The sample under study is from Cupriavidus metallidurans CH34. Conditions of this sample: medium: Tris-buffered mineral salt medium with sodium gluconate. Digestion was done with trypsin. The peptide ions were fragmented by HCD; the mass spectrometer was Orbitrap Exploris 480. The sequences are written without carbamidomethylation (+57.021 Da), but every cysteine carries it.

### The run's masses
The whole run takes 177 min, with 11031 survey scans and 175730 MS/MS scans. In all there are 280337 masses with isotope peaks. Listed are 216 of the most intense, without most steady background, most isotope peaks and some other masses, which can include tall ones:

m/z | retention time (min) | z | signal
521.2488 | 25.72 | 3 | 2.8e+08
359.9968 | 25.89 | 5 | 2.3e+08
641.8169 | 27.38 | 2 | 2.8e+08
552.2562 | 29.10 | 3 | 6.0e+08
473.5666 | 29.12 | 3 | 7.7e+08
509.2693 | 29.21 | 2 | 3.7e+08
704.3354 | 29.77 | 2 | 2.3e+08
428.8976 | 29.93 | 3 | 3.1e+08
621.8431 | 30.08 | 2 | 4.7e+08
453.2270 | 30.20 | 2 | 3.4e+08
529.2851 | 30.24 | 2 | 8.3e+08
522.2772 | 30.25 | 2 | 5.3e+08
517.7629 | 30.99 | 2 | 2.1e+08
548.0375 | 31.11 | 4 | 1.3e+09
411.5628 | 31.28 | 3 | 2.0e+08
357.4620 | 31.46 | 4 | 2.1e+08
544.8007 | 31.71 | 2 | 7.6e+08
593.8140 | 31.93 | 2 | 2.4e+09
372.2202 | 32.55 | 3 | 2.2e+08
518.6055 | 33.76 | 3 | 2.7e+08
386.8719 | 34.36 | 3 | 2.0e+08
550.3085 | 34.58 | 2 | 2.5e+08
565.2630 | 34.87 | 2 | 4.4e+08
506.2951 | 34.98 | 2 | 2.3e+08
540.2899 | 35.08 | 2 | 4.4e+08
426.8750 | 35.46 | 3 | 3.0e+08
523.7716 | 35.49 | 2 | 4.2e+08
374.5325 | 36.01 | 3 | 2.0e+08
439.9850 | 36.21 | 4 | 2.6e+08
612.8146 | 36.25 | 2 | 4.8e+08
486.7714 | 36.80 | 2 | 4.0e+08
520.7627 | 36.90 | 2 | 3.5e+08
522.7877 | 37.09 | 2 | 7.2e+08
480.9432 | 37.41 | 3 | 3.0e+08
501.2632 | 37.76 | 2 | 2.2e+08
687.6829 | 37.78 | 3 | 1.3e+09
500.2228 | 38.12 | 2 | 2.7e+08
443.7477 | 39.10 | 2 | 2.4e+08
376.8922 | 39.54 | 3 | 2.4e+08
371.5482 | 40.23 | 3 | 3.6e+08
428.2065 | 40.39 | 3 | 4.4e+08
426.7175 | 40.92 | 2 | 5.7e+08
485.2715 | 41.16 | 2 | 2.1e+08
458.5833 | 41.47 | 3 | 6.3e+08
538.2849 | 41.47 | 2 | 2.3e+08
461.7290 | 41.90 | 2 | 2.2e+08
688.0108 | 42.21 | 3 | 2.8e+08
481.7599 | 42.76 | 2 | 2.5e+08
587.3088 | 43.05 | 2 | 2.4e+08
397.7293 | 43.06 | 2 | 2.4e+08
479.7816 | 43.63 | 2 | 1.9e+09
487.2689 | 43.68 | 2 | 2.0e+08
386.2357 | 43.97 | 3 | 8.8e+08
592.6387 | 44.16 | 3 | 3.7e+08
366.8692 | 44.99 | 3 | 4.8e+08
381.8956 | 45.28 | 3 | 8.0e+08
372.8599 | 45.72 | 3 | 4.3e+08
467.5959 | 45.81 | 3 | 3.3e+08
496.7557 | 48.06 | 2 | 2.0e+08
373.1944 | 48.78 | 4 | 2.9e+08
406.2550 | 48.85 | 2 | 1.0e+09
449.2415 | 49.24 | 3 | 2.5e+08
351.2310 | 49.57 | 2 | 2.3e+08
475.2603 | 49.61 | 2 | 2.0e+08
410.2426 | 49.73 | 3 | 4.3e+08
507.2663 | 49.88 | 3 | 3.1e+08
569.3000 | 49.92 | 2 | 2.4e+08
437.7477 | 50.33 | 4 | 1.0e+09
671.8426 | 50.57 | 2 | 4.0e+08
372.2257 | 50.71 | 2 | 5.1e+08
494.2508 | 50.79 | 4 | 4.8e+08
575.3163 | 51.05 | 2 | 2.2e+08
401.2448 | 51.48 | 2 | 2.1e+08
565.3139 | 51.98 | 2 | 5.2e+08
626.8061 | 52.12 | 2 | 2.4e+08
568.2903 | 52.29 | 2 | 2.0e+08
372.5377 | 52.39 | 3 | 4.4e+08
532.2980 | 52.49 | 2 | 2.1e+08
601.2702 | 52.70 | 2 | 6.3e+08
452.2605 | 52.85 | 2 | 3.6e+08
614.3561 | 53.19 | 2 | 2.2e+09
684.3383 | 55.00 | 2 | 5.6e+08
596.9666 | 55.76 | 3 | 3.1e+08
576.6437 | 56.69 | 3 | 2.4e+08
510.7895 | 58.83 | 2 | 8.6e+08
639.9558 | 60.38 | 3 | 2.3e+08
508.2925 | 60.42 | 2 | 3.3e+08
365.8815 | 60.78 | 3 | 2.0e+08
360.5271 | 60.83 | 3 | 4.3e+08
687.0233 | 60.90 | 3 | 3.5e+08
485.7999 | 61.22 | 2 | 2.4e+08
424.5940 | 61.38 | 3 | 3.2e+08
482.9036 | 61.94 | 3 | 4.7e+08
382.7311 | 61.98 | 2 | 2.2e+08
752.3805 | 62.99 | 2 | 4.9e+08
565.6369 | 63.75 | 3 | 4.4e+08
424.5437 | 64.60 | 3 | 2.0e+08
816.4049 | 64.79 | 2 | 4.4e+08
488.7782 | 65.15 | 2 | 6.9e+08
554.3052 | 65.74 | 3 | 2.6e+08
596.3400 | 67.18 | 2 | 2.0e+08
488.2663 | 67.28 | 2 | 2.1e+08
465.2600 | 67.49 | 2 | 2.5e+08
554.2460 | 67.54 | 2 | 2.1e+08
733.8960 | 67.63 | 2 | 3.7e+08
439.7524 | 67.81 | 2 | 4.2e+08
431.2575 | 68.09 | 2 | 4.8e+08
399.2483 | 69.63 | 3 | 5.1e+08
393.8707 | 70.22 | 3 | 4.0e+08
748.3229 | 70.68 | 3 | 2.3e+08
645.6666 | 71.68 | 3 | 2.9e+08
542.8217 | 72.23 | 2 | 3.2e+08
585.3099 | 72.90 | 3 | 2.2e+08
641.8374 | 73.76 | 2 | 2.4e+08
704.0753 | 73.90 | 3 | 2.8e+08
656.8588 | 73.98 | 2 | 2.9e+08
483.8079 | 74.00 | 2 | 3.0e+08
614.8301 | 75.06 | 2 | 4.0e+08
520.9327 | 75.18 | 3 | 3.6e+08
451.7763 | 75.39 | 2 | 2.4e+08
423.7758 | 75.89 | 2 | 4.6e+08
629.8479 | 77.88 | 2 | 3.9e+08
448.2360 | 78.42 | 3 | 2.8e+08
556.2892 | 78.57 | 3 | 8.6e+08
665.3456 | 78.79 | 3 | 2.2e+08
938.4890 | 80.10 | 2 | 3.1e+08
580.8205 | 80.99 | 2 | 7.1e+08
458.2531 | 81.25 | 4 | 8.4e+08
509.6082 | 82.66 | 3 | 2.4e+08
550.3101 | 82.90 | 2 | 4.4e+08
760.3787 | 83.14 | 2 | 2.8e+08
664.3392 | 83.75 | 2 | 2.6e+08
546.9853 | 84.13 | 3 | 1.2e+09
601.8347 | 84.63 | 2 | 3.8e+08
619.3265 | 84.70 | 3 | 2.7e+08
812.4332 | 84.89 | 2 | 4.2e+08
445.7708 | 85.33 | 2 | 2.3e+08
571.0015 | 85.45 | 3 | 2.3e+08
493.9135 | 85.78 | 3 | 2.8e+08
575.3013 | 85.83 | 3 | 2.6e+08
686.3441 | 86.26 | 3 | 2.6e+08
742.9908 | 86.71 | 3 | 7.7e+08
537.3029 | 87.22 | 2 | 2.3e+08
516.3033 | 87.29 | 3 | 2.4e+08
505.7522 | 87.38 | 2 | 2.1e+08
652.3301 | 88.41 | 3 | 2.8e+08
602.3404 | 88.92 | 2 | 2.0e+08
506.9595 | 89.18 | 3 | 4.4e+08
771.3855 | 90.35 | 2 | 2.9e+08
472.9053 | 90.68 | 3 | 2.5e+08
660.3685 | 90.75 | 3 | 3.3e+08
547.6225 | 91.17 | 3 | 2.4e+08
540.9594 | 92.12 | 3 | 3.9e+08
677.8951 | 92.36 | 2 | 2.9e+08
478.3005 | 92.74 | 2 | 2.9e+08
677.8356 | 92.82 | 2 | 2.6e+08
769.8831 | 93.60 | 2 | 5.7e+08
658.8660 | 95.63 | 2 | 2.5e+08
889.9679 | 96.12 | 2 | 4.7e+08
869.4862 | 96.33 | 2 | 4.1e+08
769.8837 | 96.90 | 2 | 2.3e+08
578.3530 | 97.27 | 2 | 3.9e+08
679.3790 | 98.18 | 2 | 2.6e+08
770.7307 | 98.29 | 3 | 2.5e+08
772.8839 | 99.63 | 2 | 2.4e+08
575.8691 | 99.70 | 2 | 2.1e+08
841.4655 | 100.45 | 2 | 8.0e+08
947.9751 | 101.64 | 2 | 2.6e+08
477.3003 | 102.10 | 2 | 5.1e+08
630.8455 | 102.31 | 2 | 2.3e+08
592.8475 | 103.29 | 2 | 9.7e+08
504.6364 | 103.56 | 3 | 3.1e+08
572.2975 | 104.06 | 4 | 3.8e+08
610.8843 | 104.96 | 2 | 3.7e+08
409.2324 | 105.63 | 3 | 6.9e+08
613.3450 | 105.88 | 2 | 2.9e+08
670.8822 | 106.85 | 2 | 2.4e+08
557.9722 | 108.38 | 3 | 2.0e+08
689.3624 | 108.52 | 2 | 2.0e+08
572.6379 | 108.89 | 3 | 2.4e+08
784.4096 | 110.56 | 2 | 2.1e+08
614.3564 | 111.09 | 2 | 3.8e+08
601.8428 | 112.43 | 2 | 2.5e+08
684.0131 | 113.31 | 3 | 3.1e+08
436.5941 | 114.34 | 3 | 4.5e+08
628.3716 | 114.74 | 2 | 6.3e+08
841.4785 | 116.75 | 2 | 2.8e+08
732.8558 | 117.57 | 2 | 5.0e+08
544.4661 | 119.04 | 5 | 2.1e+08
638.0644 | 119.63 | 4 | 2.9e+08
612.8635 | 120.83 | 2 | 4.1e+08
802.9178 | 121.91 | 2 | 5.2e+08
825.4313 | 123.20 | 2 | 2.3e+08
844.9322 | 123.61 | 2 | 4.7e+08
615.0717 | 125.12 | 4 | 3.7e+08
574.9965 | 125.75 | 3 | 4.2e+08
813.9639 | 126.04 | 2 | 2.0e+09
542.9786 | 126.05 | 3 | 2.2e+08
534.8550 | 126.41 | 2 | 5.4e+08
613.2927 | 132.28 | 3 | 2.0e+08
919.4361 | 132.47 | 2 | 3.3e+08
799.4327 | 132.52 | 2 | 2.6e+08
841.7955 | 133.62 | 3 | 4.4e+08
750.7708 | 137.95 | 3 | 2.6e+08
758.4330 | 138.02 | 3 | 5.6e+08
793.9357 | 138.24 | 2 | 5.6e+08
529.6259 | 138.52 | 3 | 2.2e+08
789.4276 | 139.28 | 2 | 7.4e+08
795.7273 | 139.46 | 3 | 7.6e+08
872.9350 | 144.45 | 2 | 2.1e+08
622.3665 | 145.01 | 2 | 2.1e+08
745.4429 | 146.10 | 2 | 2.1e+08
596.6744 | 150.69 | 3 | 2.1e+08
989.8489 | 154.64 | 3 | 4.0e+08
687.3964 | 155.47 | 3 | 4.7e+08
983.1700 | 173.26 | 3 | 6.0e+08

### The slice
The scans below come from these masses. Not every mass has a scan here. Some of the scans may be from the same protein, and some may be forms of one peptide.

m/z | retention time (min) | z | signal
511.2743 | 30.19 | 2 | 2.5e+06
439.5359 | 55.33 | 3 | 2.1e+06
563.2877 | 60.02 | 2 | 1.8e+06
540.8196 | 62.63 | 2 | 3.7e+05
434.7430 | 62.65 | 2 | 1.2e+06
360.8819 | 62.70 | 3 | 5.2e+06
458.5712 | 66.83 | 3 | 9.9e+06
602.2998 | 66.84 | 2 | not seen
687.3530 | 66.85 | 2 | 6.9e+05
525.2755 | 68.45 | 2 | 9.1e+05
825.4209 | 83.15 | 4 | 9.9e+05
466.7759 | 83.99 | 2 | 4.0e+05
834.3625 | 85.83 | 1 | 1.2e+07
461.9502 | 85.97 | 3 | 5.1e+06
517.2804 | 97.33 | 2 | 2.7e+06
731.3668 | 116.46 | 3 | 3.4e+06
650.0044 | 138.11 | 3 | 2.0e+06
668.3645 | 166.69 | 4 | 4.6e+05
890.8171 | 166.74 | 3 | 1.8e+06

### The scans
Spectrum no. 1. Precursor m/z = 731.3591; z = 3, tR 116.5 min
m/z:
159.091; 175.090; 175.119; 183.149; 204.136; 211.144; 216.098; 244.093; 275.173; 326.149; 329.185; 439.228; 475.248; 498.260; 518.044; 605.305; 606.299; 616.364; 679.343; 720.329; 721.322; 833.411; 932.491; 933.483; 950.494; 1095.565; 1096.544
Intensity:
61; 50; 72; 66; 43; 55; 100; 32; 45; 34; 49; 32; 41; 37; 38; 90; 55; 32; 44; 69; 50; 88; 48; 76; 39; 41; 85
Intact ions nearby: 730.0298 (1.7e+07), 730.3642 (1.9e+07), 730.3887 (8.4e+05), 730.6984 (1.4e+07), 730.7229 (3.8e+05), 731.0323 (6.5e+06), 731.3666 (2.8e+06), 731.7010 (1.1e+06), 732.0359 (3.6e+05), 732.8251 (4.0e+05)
Potential peptides: not identified

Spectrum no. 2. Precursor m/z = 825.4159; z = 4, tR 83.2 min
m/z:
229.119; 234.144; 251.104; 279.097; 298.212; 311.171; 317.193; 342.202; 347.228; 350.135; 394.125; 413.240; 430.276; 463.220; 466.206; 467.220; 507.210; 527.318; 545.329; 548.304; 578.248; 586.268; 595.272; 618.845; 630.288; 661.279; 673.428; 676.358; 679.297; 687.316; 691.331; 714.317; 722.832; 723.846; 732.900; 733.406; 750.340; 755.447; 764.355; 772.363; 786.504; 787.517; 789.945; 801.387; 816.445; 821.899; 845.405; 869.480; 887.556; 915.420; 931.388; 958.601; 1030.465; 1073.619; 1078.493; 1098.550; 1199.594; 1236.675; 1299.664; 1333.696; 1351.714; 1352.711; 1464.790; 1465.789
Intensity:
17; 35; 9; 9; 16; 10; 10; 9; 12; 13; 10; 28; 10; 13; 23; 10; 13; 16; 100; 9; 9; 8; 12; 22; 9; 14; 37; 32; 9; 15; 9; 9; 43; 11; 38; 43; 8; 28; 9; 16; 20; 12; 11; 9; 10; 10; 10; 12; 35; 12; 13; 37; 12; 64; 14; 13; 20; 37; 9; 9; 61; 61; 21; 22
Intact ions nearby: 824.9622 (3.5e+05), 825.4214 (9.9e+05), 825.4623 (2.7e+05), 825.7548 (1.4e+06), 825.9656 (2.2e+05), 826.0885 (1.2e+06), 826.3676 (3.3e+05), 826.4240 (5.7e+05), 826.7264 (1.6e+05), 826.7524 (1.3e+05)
Potential peptides: {"VAHGHDAENVTGANAVVVSTAVTNDNPEVLAAR": "highly likely, 90%"}
Assignments:
mz,ion
317.193,y3
430.276,y4
755.447,y7
869.480,y8
1098.550,y10
1199.594,y11
931.388,b9
466.206,b9²⁺
1030.465,b10
630.288,b13²⁺
687.316,b14²⁺
722.832,b15²⁺
772.363,b16²⁺
821.899,b17²⁺
1351.714,y13-H2O
676.358,y13-H2O²⁺
586.268,b12-NH3²⁺
714.317,b15-NH3²⁺
342.202,int(EVL)
1352.711,y13-H2O isotope
Apparently also in the isolation window: ALIDYDATLKPTLSK (2+), giving y2 234.144, b3 298.212, y3 347.228, b4 413.240, y5 545.329, b6 691.331, y7 786.504, y8 887.556, y10 1073.619, y11 1236.675, y13 1464.790

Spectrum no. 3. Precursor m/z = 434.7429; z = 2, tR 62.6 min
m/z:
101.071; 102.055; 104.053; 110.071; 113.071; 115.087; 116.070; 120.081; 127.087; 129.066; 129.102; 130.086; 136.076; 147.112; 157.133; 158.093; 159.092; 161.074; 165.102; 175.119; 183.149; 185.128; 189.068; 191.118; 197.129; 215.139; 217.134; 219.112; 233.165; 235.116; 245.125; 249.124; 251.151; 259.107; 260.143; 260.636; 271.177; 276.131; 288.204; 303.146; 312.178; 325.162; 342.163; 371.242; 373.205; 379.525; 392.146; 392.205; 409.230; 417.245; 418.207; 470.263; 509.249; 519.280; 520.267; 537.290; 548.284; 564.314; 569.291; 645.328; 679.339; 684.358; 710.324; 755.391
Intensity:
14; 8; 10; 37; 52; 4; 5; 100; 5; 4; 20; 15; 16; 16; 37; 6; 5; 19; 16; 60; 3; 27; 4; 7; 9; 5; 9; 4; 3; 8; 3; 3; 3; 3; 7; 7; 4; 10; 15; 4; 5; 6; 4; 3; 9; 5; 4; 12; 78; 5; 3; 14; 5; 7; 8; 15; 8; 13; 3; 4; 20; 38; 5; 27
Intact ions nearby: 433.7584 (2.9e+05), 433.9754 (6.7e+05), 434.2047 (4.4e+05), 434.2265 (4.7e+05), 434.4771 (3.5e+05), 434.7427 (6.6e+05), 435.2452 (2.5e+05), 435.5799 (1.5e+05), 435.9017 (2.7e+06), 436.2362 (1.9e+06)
Potential peptides: {"LAFQPHR": "almost certain, 99%"}
Assignments:
mz,ion
175.119,y1
312.178,y2
409.230,y3
537.290,y4
684.358,y5
755.391,y6
185.128,b2
158.093,y1-NH3
392.205,y3-NH3
519.280,y4-H2O
520.267,y4-NH3
260.636,y4-NH3²⁺
157.133,a2
191.118,int(AF-CO)
219.112,int(AF)
276.131,int(FQ)
101.071,imm Q
110.071,imm H
120.081,imm F

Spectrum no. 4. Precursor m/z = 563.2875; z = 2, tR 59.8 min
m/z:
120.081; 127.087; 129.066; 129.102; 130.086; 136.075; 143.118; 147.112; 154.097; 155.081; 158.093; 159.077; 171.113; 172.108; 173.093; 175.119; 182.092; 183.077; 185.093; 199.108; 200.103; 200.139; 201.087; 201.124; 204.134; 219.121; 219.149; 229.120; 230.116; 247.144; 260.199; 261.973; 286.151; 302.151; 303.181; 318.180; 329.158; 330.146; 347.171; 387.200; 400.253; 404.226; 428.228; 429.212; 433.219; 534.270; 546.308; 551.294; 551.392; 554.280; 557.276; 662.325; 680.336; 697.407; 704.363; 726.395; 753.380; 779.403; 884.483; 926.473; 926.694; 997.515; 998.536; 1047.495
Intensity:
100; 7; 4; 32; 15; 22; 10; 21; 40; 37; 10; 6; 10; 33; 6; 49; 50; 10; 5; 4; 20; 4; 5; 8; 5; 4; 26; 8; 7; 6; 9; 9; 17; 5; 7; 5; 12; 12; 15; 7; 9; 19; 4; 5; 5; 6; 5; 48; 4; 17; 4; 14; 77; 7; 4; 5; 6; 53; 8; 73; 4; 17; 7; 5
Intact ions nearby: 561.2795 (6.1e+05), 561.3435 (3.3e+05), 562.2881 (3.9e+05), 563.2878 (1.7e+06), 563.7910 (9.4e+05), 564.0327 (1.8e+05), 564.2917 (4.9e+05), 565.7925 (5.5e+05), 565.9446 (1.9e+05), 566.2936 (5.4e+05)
Potential peptides: {"QAFVEFTQR": "almost certain, 99%"}
Assignments:
mz,ion
175.119,y1
303.181,y2
404.226,y3
551.294,y4
680.336,y5
779.403,y6
926.473,y7
997.515,y8
200.103,b2
347.171,b3
158.093,y1-NH3
286.151,y2-NH3
387.200,y3-NH3
534.270,y4-NH3
662.325,y5-H2O
182.092,b2-H2O
183.077,b2-NH3
329.158,b3-H2O
330.146,b3-NH3
428.228,b4-H2O
429.212,b4-NH3
557.276,b5-H2O
172.108,a2
554.280,p-H2O²⁺
201.124,int(VE-CO)
219.149,int(FV-CO)
229.120,int(VE)
230.116,int(TQ)
247.144,int(FV)
318.180,int(AFV)
120.081,imm F

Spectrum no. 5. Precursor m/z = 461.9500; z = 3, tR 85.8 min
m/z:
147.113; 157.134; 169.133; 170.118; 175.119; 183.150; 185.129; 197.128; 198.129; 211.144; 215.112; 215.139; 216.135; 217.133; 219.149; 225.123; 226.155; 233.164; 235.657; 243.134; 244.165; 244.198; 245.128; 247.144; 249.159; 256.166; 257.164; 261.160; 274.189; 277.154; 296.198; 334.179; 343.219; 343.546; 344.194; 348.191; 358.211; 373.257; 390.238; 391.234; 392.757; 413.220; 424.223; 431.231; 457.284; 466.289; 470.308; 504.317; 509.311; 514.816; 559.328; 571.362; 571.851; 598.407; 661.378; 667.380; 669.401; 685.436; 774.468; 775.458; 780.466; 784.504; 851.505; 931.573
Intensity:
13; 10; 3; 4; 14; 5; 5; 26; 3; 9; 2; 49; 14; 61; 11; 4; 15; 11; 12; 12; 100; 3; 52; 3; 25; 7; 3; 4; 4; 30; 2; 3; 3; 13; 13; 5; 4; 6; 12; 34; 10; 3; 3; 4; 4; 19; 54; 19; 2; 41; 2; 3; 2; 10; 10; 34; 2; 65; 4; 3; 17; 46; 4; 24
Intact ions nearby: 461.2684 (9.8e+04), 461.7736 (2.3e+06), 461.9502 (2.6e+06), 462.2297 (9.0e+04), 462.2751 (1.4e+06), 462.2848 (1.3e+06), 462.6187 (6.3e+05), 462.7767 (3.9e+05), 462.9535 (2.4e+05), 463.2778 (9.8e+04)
Potential peptides: {"EILPFVSKPVVR": "almost certain, 99%"}
Assignments:
mz,ion
175.119,y1
274.189,y2
373.257,y3
470.308,y4
235.657,y4²⁺
598.407,y5
685.436,y6
343.219,y6²⁺
784.504,y7
392.757,y7²⁺
931.573,y8
466.289,y8²⁺
514.816,y9²⁺
343.546,y9³⁺
571.362,y10²⁺
243.134,b2
257.164,y2-NH3
457.284,y8-H2O²⁺
225.123,b2-H2O
215.139,a2
296.198,int(PVV)
334.179,int(FVS)
344.194,int(PFV)
358.211,int(LPF)
431.231,int(PFVS)
559.328,int(PFVSK)
Apparently also in the isolation window: AALYLFPK (2+), giving y1 147.113, y2 244.165, b3 256.166, y3 391.234, y4 504.317, y5 667.380, y6 780.466, y7 851.505

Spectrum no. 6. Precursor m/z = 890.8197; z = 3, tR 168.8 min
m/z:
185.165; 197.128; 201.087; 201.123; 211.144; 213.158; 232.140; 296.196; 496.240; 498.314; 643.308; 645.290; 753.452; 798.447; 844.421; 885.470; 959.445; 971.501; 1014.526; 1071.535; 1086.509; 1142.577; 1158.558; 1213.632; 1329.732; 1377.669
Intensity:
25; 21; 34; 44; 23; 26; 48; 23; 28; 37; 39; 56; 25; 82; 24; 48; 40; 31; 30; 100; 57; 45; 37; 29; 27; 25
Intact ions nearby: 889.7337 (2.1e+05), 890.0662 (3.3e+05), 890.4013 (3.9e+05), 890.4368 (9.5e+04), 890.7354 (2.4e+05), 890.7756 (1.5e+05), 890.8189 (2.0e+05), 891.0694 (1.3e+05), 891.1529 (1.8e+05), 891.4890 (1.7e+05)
Potential peptides: {"VLGTVDALLLAEVYAAGESPIVAADGR": "highly likely, 90%"}
Assignments:
mz,ion
232.140,y2
798.447,y8
885.470,y9
1014.526,y10
1071.535,y11
1142.577,y12
1213.632,y13
213.158,b2
185.165,a2
201.087,int(AE)
201.123,int(TV)
211.144,int(PI)

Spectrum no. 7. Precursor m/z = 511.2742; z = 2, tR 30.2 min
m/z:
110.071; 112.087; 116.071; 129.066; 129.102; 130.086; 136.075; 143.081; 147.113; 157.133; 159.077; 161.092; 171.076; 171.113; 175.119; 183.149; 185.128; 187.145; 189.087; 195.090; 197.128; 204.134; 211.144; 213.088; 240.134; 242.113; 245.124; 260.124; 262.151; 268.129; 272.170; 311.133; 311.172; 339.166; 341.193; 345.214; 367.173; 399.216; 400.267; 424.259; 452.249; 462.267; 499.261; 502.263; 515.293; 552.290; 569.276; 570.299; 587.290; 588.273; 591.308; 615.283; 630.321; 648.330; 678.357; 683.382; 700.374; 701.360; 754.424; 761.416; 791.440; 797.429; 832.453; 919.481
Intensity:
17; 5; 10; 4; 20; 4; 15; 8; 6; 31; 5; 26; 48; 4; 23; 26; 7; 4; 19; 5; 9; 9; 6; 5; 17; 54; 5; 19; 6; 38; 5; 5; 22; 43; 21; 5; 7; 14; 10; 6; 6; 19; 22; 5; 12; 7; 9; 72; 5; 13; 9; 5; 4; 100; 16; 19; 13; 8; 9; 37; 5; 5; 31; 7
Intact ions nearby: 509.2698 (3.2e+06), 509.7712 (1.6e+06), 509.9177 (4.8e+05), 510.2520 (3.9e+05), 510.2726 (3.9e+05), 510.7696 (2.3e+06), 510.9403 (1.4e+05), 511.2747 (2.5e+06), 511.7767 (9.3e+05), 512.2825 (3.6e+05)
Potential peptides: {"[-17.0265]-QGVAIAGTHGK": "highly likely, 95%"}
Assignments:
mz,ion
147.113,y1
204.134,y2
341.193,y3
499.261,y5
570.299,y6
683.382,y7
754.424,y8
268.129,b3
339.166,b4
452.249,b5
129.102,y1-H2O
130.086,y1-NH3
552.290,y6-H2O
240.134,a3
311.172,a4
367.173,int(AGTH)
110.071,imm H
Apparently also in the isolation window: TSAIGESISR (2+), giving y1 175.119, b2 189.087, b3 260.124, y2 262.151, y4 462.267, y5 591.308, y6 648.330, y7 761.416, y8 832.453, y9 919.481

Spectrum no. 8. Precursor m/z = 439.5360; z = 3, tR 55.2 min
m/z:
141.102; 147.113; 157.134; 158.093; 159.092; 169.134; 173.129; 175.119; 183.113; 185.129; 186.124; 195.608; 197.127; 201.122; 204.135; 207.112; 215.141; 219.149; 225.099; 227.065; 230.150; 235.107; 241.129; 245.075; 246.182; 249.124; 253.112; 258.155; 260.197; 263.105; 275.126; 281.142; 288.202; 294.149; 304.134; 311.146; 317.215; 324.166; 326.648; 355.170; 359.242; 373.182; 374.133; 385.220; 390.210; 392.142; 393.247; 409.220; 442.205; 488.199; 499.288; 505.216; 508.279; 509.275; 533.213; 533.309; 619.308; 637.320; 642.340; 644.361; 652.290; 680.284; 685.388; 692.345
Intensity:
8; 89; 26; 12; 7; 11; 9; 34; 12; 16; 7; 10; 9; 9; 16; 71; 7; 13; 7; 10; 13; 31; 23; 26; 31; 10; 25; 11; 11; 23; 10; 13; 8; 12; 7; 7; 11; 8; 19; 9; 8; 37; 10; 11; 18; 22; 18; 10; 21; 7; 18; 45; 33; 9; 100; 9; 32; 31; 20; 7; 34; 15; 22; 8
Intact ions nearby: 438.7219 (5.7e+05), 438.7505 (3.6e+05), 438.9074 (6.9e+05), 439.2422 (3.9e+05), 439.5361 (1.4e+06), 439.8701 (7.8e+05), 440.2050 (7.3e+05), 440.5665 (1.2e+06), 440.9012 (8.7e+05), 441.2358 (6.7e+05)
Potential peptides: {"TRDCFEDFVK": "almost certain, 99%"}
Assignments:
mz,ion
147.113,y1
246.182,y2
393.247,y3
197.127,y3²⁺
508.279,y4
637.320,y5
258.155,b2
373.182,b3
533.213,b4
680.284,b5
619.308,y5-H2O
241.129,b2-NH3
355.170,b3-H2O
505.216,a4
652.290,a5
374.133,int(FED-H2O)
392.142,int(FED)

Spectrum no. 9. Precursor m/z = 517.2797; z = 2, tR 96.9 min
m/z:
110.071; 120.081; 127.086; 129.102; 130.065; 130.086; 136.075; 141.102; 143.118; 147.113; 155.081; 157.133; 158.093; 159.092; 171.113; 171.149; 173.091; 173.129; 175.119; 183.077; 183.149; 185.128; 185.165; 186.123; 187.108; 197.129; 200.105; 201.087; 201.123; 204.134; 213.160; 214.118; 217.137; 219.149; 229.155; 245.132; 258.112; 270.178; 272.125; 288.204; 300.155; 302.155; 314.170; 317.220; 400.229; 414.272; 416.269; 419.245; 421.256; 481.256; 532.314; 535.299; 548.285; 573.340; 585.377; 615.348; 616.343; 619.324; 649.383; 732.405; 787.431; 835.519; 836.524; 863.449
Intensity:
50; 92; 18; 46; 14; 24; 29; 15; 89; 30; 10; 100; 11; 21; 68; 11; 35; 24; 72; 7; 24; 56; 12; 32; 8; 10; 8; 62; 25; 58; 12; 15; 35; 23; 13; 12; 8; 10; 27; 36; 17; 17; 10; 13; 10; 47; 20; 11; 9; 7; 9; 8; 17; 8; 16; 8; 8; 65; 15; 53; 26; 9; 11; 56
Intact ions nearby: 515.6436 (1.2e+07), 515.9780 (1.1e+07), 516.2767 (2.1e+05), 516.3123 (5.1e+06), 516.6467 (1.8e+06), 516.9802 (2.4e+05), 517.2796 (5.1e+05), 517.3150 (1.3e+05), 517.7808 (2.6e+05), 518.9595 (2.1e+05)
Potential peptides: {"AVMLAELMR": "almost certain, 99%"}
Assignments:
mz,ion
175.119,y1
419.245,y3
548.285,y4
619.324,y5
732.405,y6
863.449,y7
171.113,b2
302.155,b3
158.093,y1-NH3
143.118,a2
314.170,int(LAE)

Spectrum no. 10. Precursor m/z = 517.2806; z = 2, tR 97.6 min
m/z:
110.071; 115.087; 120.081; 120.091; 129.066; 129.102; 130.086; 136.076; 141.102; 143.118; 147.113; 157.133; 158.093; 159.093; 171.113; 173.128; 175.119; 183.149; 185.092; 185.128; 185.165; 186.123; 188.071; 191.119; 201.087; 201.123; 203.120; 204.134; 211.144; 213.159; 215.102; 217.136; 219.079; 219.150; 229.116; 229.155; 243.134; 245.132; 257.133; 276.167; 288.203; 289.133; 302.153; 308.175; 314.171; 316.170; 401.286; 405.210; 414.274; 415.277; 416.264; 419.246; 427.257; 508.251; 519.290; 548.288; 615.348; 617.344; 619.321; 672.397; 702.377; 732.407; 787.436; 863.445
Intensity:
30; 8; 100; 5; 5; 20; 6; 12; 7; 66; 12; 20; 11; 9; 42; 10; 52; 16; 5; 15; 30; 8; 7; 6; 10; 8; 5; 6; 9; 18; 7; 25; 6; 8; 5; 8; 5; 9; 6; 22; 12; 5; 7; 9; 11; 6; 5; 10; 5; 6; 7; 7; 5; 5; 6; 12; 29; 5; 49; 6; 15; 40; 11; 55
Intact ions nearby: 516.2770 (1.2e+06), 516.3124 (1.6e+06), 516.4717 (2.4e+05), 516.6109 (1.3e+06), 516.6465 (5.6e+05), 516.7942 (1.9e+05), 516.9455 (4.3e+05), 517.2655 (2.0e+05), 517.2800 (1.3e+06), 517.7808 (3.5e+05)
Same precursor as scan 9. The peaks in common include that scan's b2, b3, y1, y3, y4, y5, y6 and y7.
Potential peptides: {"AVMLAELMR": "almost certain, 99%"}
Assignments:
mz,ion
175.119,y1
419.246,y3
548.288,y4
619.321,y5
732.407,y6
863.445,y7
171.113,b2
302.153,b3
158.093,y1-NH3
289.133,y2-NH3
143.118,a2
314.171,int(LAE)
316.170,int(MLA)
Apparently also in the isolation window: IVVDMSSISPIETR (3+), giving b2 213.159, y2 276.167, y3 405.210, b4 427.257, y5 615.348, y6 702.377

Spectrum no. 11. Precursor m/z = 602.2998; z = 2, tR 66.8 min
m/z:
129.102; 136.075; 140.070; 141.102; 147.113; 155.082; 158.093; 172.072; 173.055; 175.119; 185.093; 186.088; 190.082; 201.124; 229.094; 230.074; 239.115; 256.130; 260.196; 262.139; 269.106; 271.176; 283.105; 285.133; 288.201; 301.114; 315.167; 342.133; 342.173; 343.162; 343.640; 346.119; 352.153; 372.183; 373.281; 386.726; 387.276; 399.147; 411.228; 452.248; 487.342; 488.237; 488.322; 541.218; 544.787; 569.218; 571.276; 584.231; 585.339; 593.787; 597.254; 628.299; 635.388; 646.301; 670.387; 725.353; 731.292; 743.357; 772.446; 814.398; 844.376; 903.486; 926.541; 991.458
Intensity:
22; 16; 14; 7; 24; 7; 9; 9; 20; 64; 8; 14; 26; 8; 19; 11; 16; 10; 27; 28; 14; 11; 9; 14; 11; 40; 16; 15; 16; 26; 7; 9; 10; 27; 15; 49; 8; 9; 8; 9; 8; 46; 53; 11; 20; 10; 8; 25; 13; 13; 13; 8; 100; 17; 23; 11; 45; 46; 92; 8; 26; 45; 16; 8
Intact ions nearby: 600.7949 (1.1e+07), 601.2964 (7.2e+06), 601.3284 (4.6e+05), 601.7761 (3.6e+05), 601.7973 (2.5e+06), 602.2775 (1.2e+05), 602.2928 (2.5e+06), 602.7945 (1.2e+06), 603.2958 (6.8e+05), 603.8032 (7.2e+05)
Potential peptides: {"DGQMHFTVLR": "almost certain, 99%"}
Assignments:
mz,ion
175.119,y1
288.201,y2
488.322,y4
635.388,y5
772.446,y6
386.726,y6²⁺
903.486,y7
452.248,y7²⁺
544.787,y9²⁺
173.055,b2
301.114,b3
569.218,b5
158.093,y1-NH3
271.176,y2-NH3
283.105,b3-H2O
541.218,a5
593.787,p-NH3²⁺
186.088,int(GQ)
201.124,int(TV)
269.106,int(MH)
285.133,int(HF)

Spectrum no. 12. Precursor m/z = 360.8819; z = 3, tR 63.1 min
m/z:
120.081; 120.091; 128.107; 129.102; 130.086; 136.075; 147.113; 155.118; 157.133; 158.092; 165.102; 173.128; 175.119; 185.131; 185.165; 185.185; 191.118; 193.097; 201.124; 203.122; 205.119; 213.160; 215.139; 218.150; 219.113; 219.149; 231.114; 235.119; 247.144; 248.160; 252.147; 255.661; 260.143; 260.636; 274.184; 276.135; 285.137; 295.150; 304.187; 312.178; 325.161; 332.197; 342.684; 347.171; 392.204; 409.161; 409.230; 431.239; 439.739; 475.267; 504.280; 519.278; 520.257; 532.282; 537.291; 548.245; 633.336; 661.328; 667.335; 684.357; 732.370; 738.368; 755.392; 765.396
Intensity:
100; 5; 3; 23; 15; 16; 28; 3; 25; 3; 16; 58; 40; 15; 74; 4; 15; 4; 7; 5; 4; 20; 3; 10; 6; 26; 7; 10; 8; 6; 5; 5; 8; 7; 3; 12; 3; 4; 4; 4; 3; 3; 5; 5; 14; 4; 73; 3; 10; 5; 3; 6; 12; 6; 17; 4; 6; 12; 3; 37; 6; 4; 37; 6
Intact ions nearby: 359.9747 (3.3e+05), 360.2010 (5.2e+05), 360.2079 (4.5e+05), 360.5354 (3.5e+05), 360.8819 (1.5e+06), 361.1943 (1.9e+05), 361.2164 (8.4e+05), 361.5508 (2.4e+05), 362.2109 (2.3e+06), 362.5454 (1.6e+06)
Against scan 3, this peptide measures about 212.15 Da heavier. The peaks in common include scan 3's y1, y2, y3, y4, y5 and y6.
Potential peptides: {"LVLAFQPHR": "almost certain, 99%"}
Assignments:
mz,ion
175.119,y1
312.178,y2
409.230,y3
205.119,y3²⁺
537.291,y4
684.357,y5
342.684,y5²⁺
755.392,y6
213.160,b2
158.092,y1-NH3
295.150,y2-NH3
392.204,y3-NH3
519.278,y4-H2O
520.257,y4-NH3
260.636,y4-NH3²⁺
667.335,y5-NH3
738.368,y6-NH3
185.165,a2
191.118,int(AF-CO)
219.113,int(AF)
235.119,int(PH)
276.135,int(FQ)
332.197,int(LAF)
347.171,int(AFQ)
120.081,imm F

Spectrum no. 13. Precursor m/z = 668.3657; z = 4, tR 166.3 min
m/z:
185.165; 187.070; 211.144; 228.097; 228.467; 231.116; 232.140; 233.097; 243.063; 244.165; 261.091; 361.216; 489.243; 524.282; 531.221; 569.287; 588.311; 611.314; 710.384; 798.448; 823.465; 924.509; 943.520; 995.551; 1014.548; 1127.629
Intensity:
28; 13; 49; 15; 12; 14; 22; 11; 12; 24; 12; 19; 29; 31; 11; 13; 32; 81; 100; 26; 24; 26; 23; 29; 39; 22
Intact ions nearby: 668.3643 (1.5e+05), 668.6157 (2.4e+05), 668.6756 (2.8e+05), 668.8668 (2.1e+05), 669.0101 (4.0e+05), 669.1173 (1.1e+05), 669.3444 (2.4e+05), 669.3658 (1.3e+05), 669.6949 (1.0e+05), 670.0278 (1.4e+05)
Potential peptides: {"VLGTVDALLLAEVYAAGESPIVAADGR": "about even, 60%", "other": "about even, 40%"}
Assignments:
mz,ion
232.140,y2
489.243,y5
588.311,y6
798.448,y8
185.165,a2
Apparently also in the isolation window: GSTATMVFDVATIVSYVSR (3+), giving y4 524.282, y5 611.314, y6 710.384, y7 823.465, y8 924.509, y9 995.551

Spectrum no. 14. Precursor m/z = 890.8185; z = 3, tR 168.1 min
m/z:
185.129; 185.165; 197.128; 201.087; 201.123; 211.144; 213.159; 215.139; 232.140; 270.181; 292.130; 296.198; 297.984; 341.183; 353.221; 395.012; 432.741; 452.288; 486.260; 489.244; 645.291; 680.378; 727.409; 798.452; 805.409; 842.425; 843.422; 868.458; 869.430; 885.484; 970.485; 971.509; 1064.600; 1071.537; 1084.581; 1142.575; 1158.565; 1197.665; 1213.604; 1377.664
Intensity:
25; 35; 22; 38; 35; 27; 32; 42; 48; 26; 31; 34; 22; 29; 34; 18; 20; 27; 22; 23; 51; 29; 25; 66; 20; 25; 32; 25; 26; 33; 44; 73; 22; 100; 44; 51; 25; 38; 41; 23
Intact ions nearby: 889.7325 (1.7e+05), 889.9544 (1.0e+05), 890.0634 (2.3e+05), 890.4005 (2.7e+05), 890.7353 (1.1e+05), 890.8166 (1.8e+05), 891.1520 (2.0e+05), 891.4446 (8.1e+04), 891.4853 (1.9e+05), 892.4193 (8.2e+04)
The same precursor as scan 6. The peaks in common include that scan's b2, y2, y8, y9, y11 and y12.
Potential peptides: {"VLGTVDALLLAEVYAAGESPIVAADGR": "highly likely, 90%"}
Assignments:
mz,ion
232.140,y2
489.244,y5
798.452,y8
885.484,y9
1071.537,y11
1142.575,y12
1213.604,y13
213.159,b2
270.181,b3
868.458,y9-NH3
353.221,b4-H2O
452.288,b5-H2O
185.165,a2

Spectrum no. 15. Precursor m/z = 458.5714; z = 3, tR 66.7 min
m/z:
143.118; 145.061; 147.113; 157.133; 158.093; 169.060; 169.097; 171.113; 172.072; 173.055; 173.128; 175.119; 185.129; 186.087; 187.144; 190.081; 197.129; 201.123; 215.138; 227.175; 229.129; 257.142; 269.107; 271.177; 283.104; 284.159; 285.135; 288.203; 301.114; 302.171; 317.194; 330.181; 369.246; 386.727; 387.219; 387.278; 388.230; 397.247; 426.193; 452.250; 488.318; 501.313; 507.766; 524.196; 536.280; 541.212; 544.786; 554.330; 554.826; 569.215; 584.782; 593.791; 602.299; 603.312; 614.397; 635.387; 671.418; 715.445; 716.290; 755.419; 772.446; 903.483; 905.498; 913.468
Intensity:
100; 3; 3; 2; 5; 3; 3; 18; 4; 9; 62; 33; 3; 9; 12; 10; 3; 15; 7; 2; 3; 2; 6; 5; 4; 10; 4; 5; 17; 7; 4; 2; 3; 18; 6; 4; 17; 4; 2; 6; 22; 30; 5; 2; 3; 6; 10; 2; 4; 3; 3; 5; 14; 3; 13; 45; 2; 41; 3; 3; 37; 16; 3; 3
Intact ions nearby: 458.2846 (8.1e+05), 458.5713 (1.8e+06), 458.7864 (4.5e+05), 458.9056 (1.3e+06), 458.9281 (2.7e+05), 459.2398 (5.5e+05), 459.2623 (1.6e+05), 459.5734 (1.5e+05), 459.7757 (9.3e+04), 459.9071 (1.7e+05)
Relative to scan 11, the neutral mass is about 170.11 Da heavier. Recurring here: that scan's y2, y4, y5, y6, y6²⁺, y7, y7²⁺ and y9²⁺.
Potential peptides: {"AVDGQMHFTVLR": "almost certain, 99%"}
Assignments:
mz,ion
175.119,y1
288.203,y2
488.318,y4
635.387,y5
772.446,y6
386.727,y6²⁺
903.483,y7
452.250,y7²⁺
544.786,y9²⁺
602.299,y10²⁺
171.113,b2
158.093,y1-NH3
271.177,y2-NH3
755.419,y6-NH3
507.766,y8-NH3²⁺
593.791,y10-NH3²⁺
143.118,a2
145.061,int(DG-CO)
173.055,int(DG)
186.087,int(GQ)
257.142,int(HF-CO)
269.107,int(MH)
285.135,int(HF)
301.114,int(DGQ)
Apparently also in the isolation window: SITLLAAAR (2+), giving b2 201.123, b3 302.171, y3 317.194, y4 388.230, y5 501.313, y6 614.397, y7 715.445

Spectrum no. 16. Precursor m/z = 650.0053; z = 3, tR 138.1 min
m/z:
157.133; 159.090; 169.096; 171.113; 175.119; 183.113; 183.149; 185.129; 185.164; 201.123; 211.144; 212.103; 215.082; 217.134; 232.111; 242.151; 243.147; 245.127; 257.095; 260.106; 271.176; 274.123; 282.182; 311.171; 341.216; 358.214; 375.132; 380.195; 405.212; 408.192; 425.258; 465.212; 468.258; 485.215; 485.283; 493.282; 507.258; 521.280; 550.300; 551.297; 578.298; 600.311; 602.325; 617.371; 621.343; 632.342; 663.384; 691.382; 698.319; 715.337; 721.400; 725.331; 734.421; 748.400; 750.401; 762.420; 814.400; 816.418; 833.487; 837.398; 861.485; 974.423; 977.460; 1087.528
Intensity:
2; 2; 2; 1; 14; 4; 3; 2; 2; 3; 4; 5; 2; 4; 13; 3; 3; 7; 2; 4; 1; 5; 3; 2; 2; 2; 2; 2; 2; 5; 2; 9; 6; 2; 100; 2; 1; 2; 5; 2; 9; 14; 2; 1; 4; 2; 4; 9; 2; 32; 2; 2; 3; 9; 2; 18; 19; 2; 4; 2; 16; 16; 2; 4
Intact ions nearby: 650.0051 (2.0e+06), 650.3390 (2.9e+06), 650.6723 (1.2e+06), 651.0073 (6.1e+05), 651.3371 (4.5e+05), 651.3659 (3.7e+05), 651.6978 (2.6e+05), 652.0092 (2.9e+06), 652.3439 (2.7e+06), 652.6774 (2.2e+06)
Potential peptides: {"LPFYGIAVLCVDDPNVR": "almost certain, 99%"}
Assignments:
mz,ion
175.119,y1
485.283,y4
243.147,y4²⁺
600.311,y5
715.337,y6
814.400,y7
1087.528,y9
211.144,b2
358.214,b3
521.280,b4
578.298,b5
691.382,b6
762.420,b7
861.485,b8
468.258,y4-NH3
698.319,y6-NH3
183.149,a2
493.282,a4
550.300,a5
663.384,a6
734.421,a7
833.487,a8
157.133,int(IA-CO)
171.113,int(GI)
185.129,int(IA)
212.103,int(PN)
217.134,int(PF-CO)
232.111,int(CV-CO)
242.151,int(GIA)
245.127,int(PF)
260.106,int(CV)
274.123,int(LC)
311.171,int(PNV)
341.216,int(GIAV)
375.132,int(CVD)
405.212,int(YGIA)
408.192,int(PFY)
465.212,int(PFYG)

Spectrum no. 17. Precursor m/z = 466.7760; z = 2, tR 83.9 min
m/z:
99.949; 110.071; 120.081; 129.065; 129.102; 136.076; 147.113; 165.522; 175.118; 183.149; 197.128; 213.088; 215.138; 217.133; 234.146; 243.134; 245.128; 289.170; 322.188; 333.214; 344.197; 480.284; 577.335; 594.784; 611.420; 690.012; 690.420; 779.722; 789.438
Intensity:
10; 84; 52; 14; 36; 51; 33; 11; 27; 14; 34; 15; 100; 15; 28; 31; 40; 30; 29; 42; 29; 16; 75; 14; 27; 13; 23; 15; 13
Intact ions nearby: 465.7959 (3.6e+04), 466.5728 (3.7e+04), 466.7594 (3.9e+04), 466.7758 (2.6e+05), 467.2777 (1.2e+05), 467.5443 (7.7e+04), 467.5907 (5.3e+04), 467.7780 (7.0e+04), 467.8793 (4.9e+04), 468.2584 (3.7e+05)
Against scan 5, the neutral mass is about 451.29 Da lighter. Shared peaks include scan 5's b2. Moved by the same mass, divided by the ion's charge: that scan's y5 to 147.113 (y1 here), y6 to 234.146 (y2 here), y7 to 333.214 (y3 here), y8 to 480.284 (y4 here), y9²⁺ to 289.170 (y5²⁺ here).
Potential peptides: {"EILPFVSK": "almost certain, 99%"}
Assignments:
mz,ion
147.113,y1
234.146,y2
333.214,y3
480.284,y4
577.335,y5
289.170,y5²⁺
690.420,y6
243.134,b2
129.102,y1-H2O
215.138,a2
217.133,int(PF-CO)
245.128,int(PF)
344.197,int(PFV)
120.081,imm F

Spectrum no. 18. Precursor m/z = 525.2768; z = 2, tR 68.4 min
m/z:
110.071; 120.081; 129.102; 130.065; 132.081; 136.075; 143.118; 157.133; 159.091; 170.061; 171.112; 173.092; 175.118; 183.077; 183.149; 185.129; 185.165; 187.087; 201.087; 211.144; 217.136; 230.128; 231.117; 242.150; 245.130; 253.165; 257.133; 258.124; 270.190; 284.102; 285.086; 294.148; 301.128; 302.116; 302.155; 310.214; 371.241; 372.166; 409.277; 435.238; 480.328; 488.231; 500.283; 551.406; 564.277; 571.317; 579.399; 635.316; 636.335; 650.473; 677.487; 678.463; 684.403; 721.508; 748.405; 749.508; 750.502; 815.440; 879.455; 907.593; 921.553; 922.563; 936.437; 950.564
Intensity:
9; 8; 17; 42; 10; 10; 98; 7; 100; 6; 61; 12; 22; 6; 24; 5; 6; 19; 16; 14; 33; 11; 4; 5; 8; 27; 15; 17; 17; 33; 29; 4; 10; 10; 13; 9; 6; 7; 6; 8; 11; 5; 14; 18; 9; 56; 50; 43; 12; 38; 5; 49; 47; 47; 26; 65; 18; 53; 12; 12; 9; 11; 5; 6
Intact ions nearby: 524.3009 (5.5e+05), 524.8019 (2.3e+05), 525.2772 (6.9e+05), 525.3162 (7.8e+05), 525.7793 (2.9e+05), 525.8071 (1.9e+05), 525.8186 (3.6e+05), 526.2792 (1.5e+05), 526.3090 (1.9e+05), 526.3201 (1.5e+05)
Relative to scan 10, this peptide measures about 15.99 Da heavier. Recurring here: that scan's b2, b3 and y1. Moved by the same mass: scan 10's y3 to 435.238, y4 to 564.277, y5 to 635.316, y6 to 748.405, y7 to 879.455.
Potential peptides: {"AVMLAELM[+15.9949]R": "almost certain, 99%"}
Assignments:
mz,ion
175.118,y1
435.238,y3
564.277,y4
635.316,y5
748.405,y6
879.455,y7
171.112,b2
302.155,b3
371.241,y3-CH4SO
500.283,y4-CH4SO
571.317,y5-CH4SO
684.403,y6-CH4SO
815.440,y7-CH4SO
143.118,a2

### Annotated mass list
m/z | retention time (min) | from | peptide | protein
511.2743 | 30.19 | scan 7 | [-17.0265]-QGVAIAGTHGK | murC
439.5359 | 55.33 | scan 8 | TRDCFEDFVK | murC
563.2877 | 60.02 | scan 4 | QAFVEFTQR | murC
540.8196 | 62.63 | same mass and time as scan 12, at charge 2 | LVLAFQPHR | murC
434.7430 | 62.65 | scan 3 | LAFQPHR | murC
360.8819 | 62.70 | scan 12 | LVLAFQPHR | murC
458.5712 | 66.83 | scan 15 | AVDGQMHFTVLR | murC
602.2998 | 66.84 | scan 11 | DGQMHFTVLR | murC
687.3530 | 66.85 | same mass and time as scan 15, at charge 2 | AVDGQMHFTVLR | murC
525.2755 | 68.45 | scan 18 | AVMLAELM[+15.9949]R | murC
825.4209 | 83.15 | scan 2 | VAHGHDAENVTGANAVVVSTAVTNDNPEVLAAR | murC
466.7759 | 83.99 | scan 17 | EILPFVSK | murC
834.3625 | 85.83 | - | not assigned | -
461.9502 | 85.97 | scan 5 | EILPFVSKPVVR | murC
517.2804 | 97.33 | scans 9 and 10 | AVMLAELMR | murC
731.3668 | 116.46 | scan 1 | not assigned | -
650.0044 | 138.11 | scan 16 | LPFYGIAVLCVDDPNVR | murC
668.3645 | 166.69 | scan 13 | VLGTVDALLLAEVYAAGESPIVAADGR (uncertain) | murC, if the peptide is right
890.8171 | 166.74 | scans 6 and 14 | VLGTVDALLLAEVYAAGESPIVAADGR | murC

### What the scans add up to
- Scans 2, 3, 4, 5, 6, 7, 8, 9, 10, 11, 12, 14, 15, 16, 17 and 18: 13 peptides of UDP-N-acetylmuramate--L-alanine ligase (murC, Q1LIM7). These scans cover residues 53-85, 95-103, 106-116, 198-235, 251-262, 362-370 and 374-410 of its 471 residues. Scan 13 may belong here too.